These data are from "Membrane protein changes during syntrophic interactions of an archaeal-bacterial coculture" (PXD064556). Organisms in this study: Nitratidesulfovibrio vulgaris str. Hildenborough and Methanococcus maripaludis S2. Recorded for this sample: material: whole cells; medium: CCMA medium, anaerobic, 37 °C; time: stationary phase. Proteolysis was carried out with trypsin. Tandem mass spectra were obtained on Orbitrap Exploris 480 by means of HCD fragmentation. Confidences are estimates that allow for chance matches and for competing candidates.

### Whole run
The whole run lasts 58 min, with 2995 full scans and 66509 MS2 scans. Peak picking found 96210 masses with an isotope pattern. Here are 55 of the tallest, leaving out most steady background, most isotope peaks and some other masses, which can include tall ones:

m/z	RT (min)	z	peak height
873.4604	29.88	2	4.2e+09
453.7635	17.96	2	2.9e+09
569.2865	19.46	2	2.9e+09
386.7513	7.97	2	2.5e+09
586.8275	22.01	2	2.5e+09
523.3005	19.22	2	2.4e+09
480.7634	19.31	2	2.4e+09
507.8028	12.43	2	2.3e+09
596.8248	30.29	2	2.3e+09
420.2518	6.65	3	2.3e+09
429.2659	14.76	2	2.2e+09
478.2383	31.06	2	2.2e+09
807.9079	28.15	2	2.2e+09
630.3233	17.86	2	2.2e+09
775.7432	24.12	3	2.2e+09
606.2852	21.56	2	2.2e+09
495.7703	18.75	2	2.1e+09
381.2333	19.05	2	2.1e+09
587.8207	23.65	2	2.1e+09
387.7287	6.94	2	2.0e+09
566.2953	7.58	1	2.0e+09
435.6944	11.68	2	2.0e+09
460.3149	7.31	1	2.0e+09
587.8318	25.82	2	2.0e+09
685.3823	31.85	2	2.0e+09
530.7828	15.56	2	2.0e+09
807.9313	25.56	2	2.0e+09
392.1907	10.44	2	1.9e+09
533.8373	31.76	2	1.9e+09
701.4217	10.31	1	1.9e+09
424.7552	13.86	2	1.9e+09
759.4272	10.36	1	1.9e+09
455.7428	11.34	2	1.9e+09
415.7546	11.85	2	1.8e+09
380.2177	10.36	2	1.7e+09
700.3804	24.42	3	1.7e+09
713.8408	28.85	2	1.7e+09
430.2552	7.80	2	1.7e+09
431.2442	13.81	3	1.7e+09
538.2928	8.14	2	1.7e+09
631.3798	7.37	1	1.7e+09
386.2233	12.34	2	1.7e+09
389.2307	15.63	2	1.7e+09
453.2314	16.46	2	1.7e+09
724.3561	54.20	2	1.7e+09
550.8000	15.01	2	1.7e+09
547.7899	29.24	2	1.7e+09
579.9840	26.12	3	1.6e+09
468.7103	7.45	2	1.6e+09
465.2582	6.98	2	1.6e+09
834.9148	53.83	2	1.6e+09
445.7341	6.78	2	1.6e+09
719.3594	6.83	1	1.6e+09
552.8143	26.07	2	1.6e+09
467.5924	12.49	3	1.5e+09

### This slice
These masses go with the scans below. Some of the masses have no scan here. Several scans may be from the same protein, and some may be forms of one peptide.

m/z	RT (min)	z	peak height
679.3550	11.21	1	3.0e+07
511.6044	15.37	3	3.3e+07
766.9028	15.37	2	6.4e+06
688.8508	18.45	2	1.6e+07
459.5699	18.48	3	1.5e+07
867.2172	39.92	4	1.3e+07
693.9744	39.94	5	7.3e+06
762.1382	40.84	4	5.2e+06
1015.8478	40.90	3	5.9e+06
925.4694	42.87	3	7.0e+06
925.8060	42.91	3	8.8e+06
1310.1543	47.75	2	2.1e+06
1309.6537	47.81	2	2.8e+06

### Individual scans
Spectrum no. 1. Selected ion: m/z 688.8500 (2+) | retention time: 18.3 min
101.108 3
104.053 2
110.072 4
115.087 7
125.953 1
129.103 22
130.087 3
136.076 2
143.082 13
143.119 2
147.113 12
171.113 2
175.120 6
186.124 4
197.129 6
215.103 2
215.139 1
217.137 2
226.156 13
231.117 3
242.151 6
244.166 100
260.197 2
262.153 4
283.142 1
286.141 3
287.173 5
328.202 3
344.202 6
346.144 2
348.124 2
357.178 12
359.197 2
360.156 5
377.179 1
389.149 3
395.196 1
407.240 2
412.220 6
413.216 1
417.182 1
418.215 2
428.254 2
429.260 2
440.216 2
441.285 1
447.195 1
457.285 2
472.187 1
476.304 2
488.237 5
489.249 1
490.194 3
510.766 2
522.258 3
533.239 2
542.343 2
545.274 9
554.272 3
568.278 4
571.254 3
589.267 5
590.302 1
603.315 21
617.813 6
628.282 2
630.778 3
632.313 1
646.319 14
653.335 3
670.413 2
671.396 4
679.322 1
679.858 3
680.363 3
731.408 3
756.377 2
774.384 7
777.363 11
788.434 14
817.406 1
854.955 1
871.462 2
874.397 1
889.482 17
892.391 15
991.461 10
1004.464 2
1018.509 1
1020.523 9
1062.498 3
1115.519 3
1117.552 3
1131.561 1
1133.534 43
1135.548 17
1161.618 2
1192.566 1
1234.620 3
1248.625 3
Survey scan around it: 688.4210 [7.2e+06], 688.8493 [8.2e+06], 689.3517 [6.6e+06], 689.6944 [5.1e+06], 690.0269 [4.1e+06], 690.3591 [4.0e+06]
Peaks accounted for: 147.113 is y1, 244.166 is y2, 359.197 is y3, 603.315 is y5, 731.408 is y6, 788.434 is y7, 889.482 is y8, 1020.523 is y9, 510.766 is y9++, 1135.548 is y10, 568.278 is y10++, 1234.620 is y11, 617.813 is y11++, 653.335 is y12++, 143.082 is b2, 242.151 is b3, 357.178 is b4, 589.267 is b6, 774.384 is b8, 1018.509 is b10, 1133.534 is b11, 129.103 is y1-H2O, 130.087 is y1-NH3, 226.156 is y2-H2O, 571.254 is b6-H2O, 628.282 is b7-H2O, 756.377 is b8-H2O, 1115.519 is b11-H2O, 115.087 is a2, 143.119 is int AV-CO, 171.113 is int AV, 186.124 is int GK, 215.103 is int VD, 286.141 is int AVD, 287.173 is int TGK, 346.144 is int VDM, 348.124 is int DMT, 360.156 is int PFD, 417.182 is int AVDM, 418.215 is int MTGK, 447.195 is int VDMT, 101.108 is imm(K), 104.053 is imm(M)
Peptide: AAVDMTGKPFDPK (secure, 99%)
Source protein: Formate dehydrogenase, alpha subunit, selenocysteine-containing (fdnG-2, Q728X0, Nitratidesulfovibrio vulgaris)

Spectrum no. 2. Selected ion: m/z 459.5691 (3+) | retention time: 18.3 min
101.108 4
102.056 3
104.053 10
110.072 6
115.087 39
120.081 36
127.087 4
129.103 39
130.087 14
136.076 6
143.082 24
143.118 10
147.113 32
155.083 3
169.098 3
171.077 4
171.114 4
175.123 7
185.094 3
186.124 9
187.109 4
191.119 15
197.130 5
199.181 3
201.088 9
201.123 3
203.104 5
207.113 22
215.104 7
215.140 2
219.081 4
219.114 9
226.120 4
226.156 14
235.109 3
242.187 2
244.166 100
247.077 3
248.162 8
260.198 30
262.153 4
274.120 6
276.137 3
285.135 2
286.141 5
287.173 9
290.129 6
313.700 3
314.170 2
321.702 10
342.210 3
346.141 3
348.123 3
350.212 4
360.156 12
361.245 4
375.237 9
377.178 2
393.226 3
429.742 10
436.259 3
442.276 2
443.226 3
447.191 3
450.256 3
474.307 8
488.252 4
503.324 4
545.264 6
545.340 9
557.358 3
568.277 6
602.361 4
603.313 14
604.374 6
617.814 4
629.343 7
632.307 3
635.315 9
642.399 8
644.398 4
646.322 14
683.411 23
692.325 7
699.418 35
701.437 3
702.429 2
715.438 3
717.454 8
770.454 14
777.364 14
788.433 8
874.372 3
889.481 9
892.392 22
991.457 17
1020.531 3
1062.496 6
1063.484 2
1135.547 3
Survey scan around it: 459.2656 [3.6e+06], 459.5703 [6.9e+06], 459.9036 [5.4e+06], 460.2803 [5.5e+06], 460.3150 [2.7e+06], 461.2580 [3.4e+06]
The same neutral mass as scan 1, in a different charge state and at about the same time. Recurring here: scan 1's y2, y5, y7, y8, y9, y10, y10++ and y11++.
Peaks accounted for: 147.113 is y1, 244.166 is y2, 603.313 is y5, 788.433 is y7, 889.481 is y8, 1020.531 is y9, 1135.547 is y10, 568.277 is y10++, 617.814 is y11++, 143.082 is b2, 129.103 is y1-H2O, 130.087 is y1-NH3, 226.156 is y2-H2O, 488.252 is y4-H2O, 115.087 is a2, 286.141 is int AVD, 287.173 is int TGK, 348.123 is int DMT, 360.156 is int PFD, 447.191 is int VDMT, 101.108 is imm(K), 104.053 is imm(M), 120.081 is imm(F)
Peptide: AAVDMTGKPFDPK (secure, 99%)
Source protein: Formate dehydrogenase, alpha subunit, selenocysteine-containing (fdnG-2, Q728X0, Nitratidesulfovibrio vulgaris)

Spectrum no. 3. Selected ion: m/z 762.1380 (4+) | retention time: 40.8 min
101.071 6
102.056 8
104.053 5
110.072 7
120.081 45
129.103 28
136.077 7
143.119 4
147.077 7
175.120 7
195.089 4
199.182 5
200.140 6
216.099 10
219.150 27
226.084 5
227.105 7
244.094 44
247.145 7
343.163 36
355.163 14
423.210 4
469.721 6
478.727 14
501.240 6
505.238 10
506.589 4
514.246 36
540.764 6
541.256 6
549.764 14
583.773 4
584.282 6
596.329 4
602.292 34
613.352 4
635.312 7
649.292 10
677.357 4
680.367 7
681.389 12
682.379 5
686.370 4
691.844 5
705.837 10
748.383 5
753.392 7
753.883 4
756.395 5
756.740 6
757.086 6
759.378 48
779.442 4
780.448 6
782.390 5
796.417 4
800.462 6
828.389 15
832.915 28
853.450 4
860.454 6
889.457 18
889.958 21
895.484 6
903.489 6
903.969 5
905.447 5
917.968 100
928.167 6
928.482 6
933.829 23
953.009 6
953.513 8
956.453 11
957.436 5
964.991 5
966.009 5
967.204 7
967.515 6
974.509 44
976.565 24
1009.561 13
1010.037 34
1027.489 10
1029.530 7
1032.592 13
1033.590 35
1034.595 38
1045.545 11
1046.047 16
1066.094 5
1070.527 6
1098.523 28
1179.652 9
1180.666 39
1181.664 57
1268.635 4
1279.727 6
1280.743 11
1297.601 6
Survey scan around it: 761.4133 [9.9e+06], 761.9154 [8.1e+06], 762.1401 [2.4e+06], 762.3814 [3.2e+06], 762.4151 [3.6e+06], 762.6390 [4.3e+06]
Peaks accounted for: 175.120 is y1, 613.352 is y5, 759.378 is y12++, 506.589 is y12+++, 832.915 is y13++, 889.457 is y14++, 917.968 is y15++, 974.509 is y16++, 1010.037 is y17++, 1045.545 is y18++, 501.240 is b4, 602.292 is b5, 828.389 is b7, 956.453 is b8, 478.727 is b8++, 1027.489 is b9, 514.246 is b9++, 1098.523 is b10, 549.764 is b10++, 1268.635 is b12, 596.329 is y5-NH3, 853.450 is y7-NH3, 584.282 is b5-H2O, 469.721 is b8-H2O++, 505.238 is b9-H2O++, 540.764 is b10-H2O++, 541.256 is b10-NH3++, 1070.527 is a10, 227.105 is int PE, 355.163 is int PEQ, 101.071 is imm(Q), 102.056 is imm(E), 120.081 is imm(F), 136.077 is imm(Y), 889.958 is y14++ iso1, 1046.047 is y18++ iso1
Peptide: DRTQTPEQAAIGLFPNWSYAWPANRR (probable, 90%)
Source protein: Formate dehydrogenase, alpha subunit, selenocysteine-containing (fdnG-2, Q728X0, Nitratidesulfovibrio vulgaris)
Apparently also in the isolation window: NEVFGPVVAVFSTR, 2+, precursor 761.41. Ions: 244.094 is b2, 343.163 is b3, 779.442 is y7, 1032.592 is y10, 1179.652 is y11

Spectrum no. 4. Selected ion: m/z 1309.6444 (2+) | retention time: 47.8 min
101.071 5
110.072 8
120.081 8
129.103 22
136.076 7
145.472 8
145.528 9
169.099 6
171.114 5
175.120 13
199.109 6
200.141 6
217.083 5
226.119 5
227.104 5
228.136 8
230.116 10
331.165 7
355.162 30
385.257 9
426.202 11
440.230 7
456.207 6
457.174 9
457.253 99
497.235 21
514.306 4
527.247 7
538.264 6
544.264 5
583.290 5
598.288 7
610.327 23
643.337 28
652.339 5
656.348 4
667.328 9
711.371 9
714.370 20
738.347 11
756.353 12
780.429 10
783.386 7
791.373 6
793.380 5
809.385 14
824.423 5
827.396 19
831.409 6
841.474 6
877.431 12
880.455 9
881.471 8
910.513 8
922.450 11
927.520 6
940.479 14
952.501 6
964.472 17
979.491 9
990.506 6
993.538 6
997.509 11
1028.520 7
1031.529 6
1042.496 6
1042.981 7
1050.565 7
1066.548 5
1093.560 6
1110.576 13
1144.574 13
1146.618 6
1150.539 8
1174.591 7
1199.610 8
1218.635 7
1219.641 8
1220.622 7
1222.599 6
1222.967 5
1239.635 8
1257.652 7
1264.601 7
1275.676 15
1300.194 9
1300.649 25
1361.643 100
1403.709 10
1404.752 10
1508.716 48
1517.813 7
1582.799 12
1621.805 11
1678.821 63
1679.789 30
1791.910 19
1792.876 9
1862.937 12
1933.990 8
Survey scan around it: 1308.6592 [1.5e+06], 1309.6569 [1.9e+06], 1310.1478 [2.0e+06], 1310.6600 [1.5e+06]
Peaks accounted for: 175.120 is y1, 457.253 is y4, 643.337 is y5, 714.370 is y6, 877.431 is y7, 964.472 is y8, 1150.539 is y9, 1264.601 is y10, 1361.643 is y11, 1508.716 is y12, 1621.805 is y13, 1678.821 is y14, 1791.910 is y15, 1862.937 is y16, 1933.990 is y17, 1031.529 is y18++, 1144.574 is y20++, 230.116 is b2, 331.165 is b3, 756.353 is b7, 827.396 is b8, 940.479 is b9, 997.509 is b10, 1110.576 is b11, 1257.652 is b12, 440.230 is y4-NH3, 831.409 is y14-NH3++, 738.347 is b7-H2O, 809.385 is b8-H2O, 922.450 is b9-H2O, 979.491 is b10-H2O, 1093.560 is b11-NH3, 1239.635 is b12-H2O, 1300.649 is precursor-H2O++, 169.099 is int PA, 171.114 is int IG, 199.109 is int TP, 227.104 is int PE, 355.162 is int PEQ, 426.202 is int PEQA, 497.235 is int PEQAA, 610.327 is int PEQAAI, 101.071 is imm(Q), 120.081 is imm(F), 136.076 is imm(Y)
Peptide: TQTPEQAAIGLFPNWSYAWPANR (secure, 99%)
Source protein: Formate dehydrogenase, alpha subunit, selenocysteine-containing (fdnG-2, Q728X0, Nitratidesulfovibrio vulgaris)

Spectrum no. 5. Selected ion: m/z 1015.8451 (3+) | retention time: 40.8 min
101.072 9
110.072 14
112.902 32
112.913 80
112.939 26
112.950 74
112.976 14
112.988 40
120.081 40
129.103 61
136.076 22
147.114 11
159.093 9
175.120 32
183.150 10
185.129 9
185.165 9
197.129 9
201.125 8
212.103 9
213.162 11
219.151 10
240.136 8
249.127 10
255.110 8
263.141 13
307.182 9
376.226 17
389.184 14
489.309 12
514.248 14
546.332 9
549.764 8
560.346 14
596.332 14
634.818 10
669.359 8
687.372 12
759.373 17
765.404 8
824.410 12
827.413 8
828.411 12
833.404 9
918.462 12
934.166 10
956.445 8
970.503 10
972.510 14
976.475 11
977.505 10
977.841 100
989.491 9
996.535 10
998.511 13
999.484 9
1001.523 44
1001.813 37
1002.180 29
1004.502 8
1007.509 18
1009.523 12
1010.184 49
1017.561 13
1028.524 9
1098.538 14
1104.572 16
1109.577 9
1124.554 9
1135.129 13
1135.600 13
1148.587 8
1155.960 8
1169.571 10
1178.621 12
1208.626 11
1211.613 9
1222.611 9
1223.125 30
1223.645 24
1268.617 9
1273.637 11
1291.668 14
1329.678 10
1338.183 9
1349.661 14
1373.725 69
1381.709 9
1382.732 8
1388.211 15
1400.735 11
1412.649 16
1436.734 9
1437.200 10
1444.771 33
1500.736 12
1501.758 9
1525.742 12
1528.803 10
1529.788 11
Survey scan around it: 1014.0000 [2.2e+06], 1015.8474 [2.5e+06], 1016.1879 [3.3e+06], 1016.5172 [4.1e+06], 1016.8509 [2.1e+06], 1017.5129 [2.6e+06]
The same neutral mass as scan 3, at another charge and at about the same time. Recurring here: scan 3's b8, b9++, b10, b10++, b12, y1 and y12++.
Peaks accounted for: 175.120 is y1, 307.182 is y5++, 759.373 is y12++, 1109.577 is y19++, 1222.611 is y21++, 977.505 is y25+++, 956.445 is b8, 514.248 is b9++, 1098.538 is b10, 549.764 is b10++, 1211.613 is b11, 1268.617 is b12, 634.818 is b12++, 1381.709 is b13, 1528.803 is b14, 596.332 is y5-NH3, 1500.736 is y12-NH3, 824.410 is y13-NH3++, 1001.523 is y17-NH3++, 255.110 is b2-NH3, 1349.661 is b24-NH3++, 1010.184 is precursor-NH3+++, 101.072 is imm(Q), 120.081 is imm(F), 136.076 is imm(Y), 159.093 is imm(W)
Peptide: DRTQTPEQAAIGLFPNWSYAWPANRR (probable, 90%)
Source protein: Formate dehydrogenase, alpha subunit, selenocysteine-containing (fdnG-2, Q728X0, Nitratidesulfovibrio vulgaris)

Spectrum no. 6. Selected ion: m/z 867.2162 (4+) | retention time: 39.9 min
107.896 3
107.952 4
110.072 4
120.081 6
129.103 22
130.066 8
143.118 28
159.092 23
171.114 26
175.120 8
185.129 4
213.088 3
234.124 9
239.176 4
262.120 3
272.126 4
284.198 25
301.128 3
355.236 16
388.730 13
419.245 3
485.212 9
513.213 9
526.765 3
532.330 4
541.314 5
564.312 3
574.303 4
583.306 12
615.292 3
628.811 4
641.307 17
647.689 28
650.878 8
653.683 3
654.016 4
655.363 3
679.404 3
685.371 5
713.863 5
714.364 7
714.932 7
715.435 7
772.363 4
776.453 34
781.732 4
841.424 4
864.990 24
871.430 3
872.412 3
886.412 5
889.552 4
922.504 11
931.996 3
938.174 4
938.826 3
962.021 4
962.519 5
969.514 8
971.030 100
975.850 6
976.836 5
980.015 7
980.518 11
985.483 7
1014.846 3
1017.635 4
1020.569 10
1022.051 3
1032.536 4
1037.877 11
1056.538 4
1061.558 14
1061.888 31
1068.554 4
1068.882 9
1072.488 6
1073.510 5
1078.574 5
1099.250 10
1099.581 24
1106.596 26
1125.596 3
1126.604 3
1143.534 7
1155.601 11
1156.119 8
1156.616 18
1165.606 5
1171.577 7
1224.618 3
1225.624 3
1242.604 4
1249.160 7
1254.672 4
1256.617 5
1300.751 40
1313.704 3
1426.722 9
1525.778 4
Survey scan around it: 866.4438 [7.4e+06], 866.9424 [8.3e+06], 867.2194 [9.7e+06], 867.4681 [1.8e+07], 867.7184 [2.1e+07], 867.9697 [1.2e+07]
Peaks accounted for: 175.120 is y1, 419.245 is y3, 532.330 is y4, 679.404 is y5, 776.453 is y6, 388.730 is y6++, 1017.635 is y8, 1300.751 is y11, 650.878 is y11++, 714.932 is y12++, 864.990 is y15++, 922.504 is y16++, 971.030 is y17++, 647.689 is y17+++, 1020.569 is y18++, 1106.596 is y20++, 1156.119 is y21++, 1249.160 is y22++, 975.850 is y26+++, 1037.877 is y27+++, 1061.558 is y28+++, 1099.250 is y29+++, 171.114 is b2, 284.198 is b3, 355.236 is b4, 541.314 is b5, 655.363 is b6, 841.424 is b8, 969.514 is b9, 1155.601 is b10, 1254.672 is b11, 1426.722 is b13, 713.863 is b13++, 1525.778 is b14, 962.021 is y17-H2O++, 962.519 is y17-NH3++, 143.118 is a2, 185.129 is int IA, 213.088 is int PD, 272.126 is int VGD, 513.213 is int PDGGW, 641.307 is int PDGGWK, 120.081 is imm(F), 159.092 is imm(W), 714.364 is b13++ iso1, 715.435 is y12++ iso1, 1061.888 is y28+++ iso1, 1099.581 is y29+++ iso1, 1156.616 is y21++ iso1
Peptide: AVIAWNGEKWVGDVPDGGWKPGEKLPFIMIR (secure, 99%)
Source protein: Formate dehydrogenase, alpha subunit, selenocysteine-containing (fdnG-2, Q728X0, Nitratidesulfovibrio vulgaris)

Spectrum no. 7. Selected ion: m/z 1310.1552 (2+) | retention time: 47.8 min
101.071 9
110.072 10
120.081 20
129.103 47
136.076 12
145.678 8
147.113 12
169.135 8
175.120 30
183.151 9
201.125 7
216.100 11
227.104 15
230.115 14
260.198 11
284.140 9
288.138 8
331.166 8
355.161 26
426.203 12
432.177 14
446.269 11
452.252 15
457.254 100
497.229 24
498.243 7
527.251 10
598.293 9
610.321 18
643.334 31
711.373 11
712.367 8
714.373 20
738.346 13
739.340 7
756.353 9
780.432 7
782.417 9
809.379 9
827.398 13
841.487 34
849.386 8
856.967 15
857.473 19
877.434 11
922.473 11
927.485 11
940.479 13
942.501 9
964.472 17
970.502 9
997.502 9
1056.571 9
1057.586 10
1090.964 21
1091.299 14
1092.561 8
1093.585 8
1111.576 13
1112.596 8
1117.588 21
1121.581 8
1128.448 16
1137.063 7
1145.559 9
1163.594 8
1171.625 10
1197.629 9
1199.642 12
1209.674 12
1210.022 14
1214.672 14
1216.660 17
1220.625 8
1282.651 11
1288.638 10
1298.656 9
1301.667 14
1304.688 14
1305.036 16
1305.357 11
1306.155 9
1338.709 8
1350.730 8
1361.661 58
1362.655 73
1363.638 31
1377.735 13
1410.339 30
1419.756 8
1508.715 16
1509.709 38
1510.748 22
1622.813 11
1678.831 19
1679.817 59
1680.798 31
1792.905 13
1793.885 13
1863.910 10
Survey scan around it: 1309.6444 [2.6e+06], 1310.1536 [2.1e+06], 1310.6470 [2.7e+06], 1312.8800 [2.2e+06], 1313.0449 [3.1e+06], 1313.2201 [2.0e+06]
Peaks accounted for: 175.120 is y1, 457.254 is y4, 643.334 is y5, 714.373 is y6, 877.434 is y7, 964.472 is y8, 1508.715 is y12, 1678.831 is y14, 230.115 is b2, 331.166 is b3, 756.353 is b7, 827.398 is b8, 940.479 is b9, 997.502 is b10, 738.346 is b7-H2O, 809.379 is b8-H2O, 922.473 is b9-H2O, 355.161 is int PEQ, 426.203 is int PEQA, 610.321 is int PEQAAI, 101.071 is imm(Q), 120.081 is imm(F), 136.076 is imm(Y), 1509.709 is y12 iso1
Peptide: TQTPEQAAIGLFPNWSYAWPANR at M+1 (probable, 95%)
Source protein: Formate dehydrogenase, alpha subunit, selenocysteine-containing (fdnG-2, Q728X0, Nitratidesulfovibrio vulgaris)

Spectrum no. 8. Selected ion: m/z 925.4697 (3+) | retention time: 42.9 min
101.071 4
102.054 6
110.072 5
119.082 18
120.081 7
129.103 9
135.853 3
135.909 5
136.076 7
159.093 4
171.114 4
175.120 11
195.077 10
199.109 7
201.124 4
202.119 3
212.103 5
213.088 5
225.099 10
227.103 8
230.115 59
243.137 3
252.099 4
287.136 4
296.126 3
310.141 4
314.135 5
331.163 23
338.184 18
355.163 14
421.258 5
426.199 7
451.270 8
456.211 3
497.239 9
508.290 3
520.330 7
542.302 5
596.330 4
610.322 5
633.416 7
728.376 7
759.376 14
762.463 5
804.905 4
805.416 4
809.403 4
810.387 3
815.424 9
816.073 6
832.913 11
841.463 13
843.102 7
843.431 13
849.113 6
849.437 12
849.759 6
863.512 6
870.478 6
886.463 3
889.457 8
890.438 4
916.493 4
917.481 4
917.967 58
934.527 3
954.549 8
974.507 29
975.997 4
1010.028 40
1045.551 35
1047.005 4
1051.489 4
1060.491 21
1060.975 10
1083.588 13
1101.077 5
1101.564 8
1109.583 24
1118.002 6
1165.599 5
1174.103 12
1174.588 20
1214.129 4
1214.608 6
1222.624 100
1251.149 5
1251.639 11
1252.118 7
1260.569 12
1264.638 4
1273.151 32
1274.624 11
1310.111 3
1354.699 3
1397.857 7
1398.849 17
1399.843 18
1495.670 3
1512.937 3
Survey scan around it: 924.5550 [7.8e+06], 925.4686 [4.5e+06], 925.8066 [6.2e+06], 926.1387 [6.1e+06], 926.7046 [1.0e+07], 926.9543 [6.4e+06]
Compared with scan 4, this peptide measures about 156.11 Da heavier. Recurring here: scan 4's b2, b3 and y1. Moved by the same mass, divided by the ion's charge: scan 4's y6 to 870.478 (y7 here), y18++ to 1109.583 (y19++ here), y20++ to 1222.624 (y21++ here).
Peaks accounted for: 175.120 is y1, 870.478 is y7, 759.376 is y12++, 832.913 is y13++, 889.457 is y14++, 917.967 is y15++, 974.507 is y16++, 1010.028 is y17++, 1045.551 is y18++, 1109.583 is y19++, 1174.103 is y20++, 1222.624 is y21++, 815.424 is y21+++, 1273.151 is y22++, 230.115 is b2, 331.163 is b3, 1354.699 is b13, 596.330 is y5-NH3, 1264.638 is y22-NH3++, 212.103 is b2-H2O, 213.088 is b2-NH3, 314.135 is b3-NH3, 202.119 is a2, 171.114 is int IG, 199.109 is int TP, 227.103 is int PE, 355.163 is int PEQ, 426.199 is int PEQA, 456.211 is int QTPE, 497.239 is int PEQAA, 610.322 is int PEQAAI, 101.071 is imm(Q), 102.054 is imm(E), 120.081 is imm(F), 136.076 is imm(Y), 159.093 is imm(W)
Peptide: TQTPEQAAIGLFPNWSYAWPANRR (secure, 99%)
Source protein: Formate dehydrogenase, alpha subunit, selenocysteine-containing (fdnG-2, Q728X0, Nitratidesulfovibrio vulgaris)
Apparently also in the isolation window: SLGHLGYLLEVGDIDPENHFESDDDATEIVFVR, 4+, precursor 926.20. Ions: 201.124 is b2, 421.258 is y3, 508.290 is b5, 520.330 is y4, 633.416 is y5, 728.376 is b7, 841.463 is b8, 954.549 is b9, 1083.588 is b10

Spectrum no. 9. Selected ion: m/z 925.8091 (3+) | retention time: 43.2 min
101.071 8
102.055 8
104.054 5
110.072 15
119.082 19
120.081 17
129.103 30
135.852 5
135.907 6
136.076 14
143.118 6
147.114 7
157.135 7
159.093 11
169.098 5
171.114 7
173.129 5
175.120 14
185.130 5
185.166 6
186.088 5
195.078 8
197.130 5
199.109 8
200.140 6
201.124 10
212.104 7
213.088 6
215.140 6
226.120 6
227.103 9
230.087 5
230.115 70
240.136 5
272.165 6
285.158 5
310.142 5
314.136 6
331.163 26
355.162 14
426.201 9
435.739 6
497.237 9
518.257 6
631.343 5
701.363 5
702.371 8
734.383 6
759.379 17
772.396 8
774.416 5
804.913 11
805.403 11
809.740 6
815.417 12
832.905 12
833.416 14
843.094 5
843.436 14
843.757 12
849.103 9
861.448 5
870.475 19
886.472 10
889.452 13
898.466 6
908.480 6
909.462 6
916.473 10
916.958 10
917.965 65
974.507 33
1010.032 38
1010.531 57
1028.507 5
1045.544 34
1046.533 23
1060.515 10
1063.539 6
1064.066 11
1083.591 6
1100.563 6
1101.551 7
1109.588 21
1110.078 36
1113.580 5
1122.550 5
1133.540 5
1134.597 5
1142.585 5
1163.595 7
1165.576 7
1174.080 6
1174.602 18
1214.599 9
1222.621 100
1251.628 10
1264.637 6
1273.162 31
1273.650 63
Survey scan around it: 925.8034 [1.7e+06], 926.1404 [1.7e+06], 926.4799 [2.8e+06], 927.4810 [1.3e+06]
Peaks accounted for: 175.120 is y1, 870.475 is y7, 435.739 is y7++, 759.379 is y12++, 832.905 is y13++, 889.452 is y14++, 917.965 is y15++, 974.507 is y16++, 1010.032 is y17++, 1045.544 is y18++, 1109.588 is y19++, 1222.621 is y21++, 815.417 is y21+++, 1273.162 is y22++, 849.103 is y22+++, 230.115 is b2, 331.163 is b3, 909.462 is y15-NH3++, 1100.563 is y19-H2O++, 1165.576 is y20-NH3++, 1264.637 is y22-NH3++, 212.104 is b2-H2O, 213.088 is b2-NH3, 314.136 is b3-NH3, 143.118 is int IG-CO, 157.135 is int AI-CO, 169.098 is int PA, 171.114 is int IG, 185.130 is int AI, 186.088 is int AN, 199.109 is int TP, 227.103 is int PE, 355.162 is int PEQ, 426.201 is int PEQA, 497.237 is int PEQAA, 101.071 is imm(Q), 102.055 is imm(E), 120.081 is imm(F), 136.076 is imm(Y), 159.093 is imm(W), 1010.531 is y17++ iso1
Peptide: TQTPEQAAIGLFPNWSYAWPANRR at M+1 (secure, 99%)
Source protein: Formate dehydrogenase, alpha subunit, selenocysteine-containing (fdnG-2, Q728X0, Nitratidesulfovibrio vulgaris)

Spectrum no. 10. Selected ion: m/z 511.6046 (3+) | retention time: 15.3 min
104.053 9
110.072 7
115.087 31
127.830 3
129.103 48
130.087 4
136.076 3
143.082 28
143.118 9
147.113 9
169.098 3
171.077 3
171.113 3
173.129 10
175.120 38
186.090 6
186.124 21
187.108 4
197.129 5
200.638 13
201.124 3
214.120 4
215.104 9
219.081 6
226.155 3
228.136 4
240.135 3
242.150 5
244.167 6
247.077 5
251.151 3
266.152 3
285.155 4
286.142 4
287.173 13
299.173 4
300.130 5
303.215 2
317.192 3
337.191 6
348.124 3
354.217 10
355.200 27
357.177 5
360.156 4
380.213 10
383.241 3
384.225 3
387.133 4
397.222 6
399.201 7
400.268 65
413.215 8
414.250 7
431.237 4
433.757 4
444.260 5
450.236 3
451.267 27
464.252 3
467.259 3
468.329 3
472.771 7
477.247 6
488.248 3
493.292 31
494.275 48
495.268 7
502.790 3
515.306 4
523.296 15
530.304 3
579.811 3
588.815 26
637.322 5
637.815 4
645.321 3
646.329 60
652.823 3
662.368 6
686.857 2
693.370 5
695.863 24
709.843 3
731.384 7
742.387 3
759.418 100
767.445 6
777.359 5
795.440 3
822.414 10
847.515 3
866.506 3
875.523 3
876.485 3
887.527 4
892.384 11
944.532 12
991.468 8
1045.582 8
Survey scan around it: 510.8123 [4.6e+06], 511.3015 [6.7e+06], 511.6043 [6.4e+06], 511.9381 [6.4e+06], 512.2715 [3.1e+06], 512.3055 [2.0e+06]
Compared with scan 2, this peptide measures about 156.11 Da heavier. Recurring here: that scan's b2. Shifted by that mass: scan 2's y1 to 303.215 (y2 here), y2 to 400.268 (y3 here), y5 to 759.418 (y6 here), y7 to 944.532 (y8 here), y8 to 1045.582 (y9 here).
Peaks accounted for: 175.120 is y1, 303.215 is y2, 400.268 is y3, 200.638 is y3++, 662.368 is y5, 759.418 is y6, 380.213 is y6++, 444.260 is y7++, 944.532 is y8, 472.771 is y8++, 1045.582 is y9, 523.296 is y9++, 588.815 is y10++, 646.329 is y11++, 695.863 is y12++, 731.384 is y13++, 143.082 is b2, 242.150 is b3, 357.177 is b4, 383.241 is y3-NH3, 742.387 is y6-NH3, 579.811 is y10-H2O++, 637.322 is y11-H2O++, 637.815 is y11-NH3++, 686.857 is y12-H2O++, 115.087 is a2, 143.118 is int AV-CO, 171.113 is int AV, 186.124 is int GK, 187.108 is int VD-CO, 215.104 is int VD, 219.081 is int DM-CO, 226.155 is int KP, 247.077 is int DM, 286.142 is int AVD, 287.173 is int TGK, 348.124 is int DMT, 360.156 is int PFD, 384.225 is int TGKP, 488.248 is int KPFD, 104.053 is imm(M)
Peptide: AAVDMTGKPFDPKR (secure, 99%)
Source protein: Formate dehydrogenase, alpha subunit, selenocysteine-containing (fdnG-2, Q728X0, Nitratidesulfovibrio vulgaris)

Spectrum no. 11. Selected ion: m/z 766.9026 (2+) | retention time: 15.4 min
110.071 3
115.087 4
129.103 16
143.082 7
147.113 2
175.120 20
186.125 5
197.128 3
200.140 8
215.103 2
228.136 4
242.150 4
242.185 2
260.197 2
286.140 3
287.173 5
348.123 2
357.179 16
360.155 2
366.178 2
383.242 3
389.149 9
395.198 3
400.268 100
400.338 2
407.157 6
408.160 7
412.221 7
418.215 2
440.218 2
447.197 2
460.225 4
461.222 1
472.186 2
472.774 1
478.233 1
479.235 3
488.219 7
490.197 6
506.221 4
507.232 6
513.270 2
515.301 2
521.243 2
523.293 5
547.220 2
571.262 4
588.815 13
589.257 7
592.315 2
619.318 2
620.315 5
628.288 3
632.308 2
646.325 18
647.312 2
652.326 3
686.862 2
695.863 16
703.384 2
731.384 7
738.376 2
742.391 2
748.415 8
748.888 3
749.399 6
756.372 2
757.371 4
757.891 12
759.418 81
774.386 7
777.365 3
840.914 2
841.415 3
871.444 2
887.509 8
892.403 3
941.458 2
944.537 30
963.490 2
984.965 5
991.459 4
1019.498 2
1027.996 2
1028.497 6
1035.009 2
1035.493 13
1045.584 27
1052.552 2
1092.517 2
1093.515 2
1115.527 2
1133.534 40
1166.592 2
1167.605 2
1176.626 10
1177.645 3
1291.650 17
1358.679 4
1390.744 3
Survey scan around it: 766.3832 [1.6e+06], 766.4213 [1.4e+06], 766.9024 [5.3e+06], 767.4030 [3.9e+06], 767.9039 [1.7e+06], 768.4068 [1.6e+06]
Same neutral mass as scan 10, in a different charge state and at about the same time. Shared peaks include scan 10's y8, y8++, y9, y9++, y10++, y11++, y12++ and y13++.
Peaks accounted for: 175.120 is y1, 400.268 is y3, 515.301 is y4, 759.418 is y6, 887.509 is y7, 944.537 is y8, 472.774 is y8++, 1045.584 is y9, 523.293 is y9++, 1176.626 is y10, 588.815 is y10++, 1291.650 is y11, 646.325 is y11++, 695.863 is y12++, 731.384 is y13++, 143.082 is b2, 242.150 is b3, 357.179 is b4, 488.219 is b5, 774.386 is b8, 871.444 is b9, 1133.534 is b11, 1358.679 is b13, 383.242 is y3-NH3, 742.391 is y6-NH3, 686.862 is y12-H2O++, 571.262 is b6-H2O, 756.372 is b8-H2O, 1115.527 is b11-H2O, 115.087 is a2, 460.225 is a5, 757.891 is precursor-H2O++, 186.125 is int GK, 215.103 is int VD, 286.140 is int AVD, 287.173 is int TGK, 348.123 is int DMT, 360.155 is int PFD, 418.215 is int MTGK
Peptide: AAVDMTGKPFDPKR (secure, 99%)
Source protein: Formate dehydrogenase, alpha subunit, selenocysteine-containing (fdnG-2, Q728X0, Nitratidesulfovibrio vulgaris)

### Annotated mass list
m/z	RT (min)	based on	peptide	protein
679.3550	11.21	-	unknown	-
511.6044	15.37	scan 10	AAVDMTGKPFDPKR	fdnG-2
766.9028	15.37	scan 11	AAVDMTGKPFDPKR	fdnG-2
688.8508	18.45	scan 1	AAVDMTGKPFDPK	fdnG-2
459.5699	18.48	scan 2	AAVDMTGKPFDPK	fdnG-2
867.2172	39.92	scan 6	AVIAWNGEKWVGDVPDGGWKPGEKLPFIMIR	fdnG-2
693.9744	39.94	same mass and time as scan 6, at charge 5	AVIAWNGEKWVGDVPDGGWKPGEKLPFIMIR	fdnG-2
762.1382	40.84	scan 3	DRTQTPEQAAIGLFPNWSYAWPANRR	fdnG-2
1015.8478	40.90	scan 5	DRTQTPEQAAIGLFPNWSYAWPANRR	fdnG-2
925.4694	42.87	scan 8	TQTPEQAAIGLFPNWSYAWPANRR	fdnG-2
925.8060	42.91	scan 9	TQTPEQAAIGLFPNWSYAWPANRR at M+1	fdnG-2
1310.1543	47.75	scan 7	TQTPEQAAIGLFPNWSYAWPANR at M+1	fdnG-2
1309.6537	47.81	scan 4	TQTPEQAAIGLFPNWSYAWPANR	fdnG-2

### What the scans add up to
- Scans 1, 2, 3, 4, 5, 6, 7, 8, 9, 10 and 11: 6 peptides of Formate dehydrogenase, alpha subunit, selenocysteine-containing (fdnG-2, Q728X0, Nitratidesulfovibrio vulgaris). These scans cover residues 743-768 and 774-818 of its 1003 residues.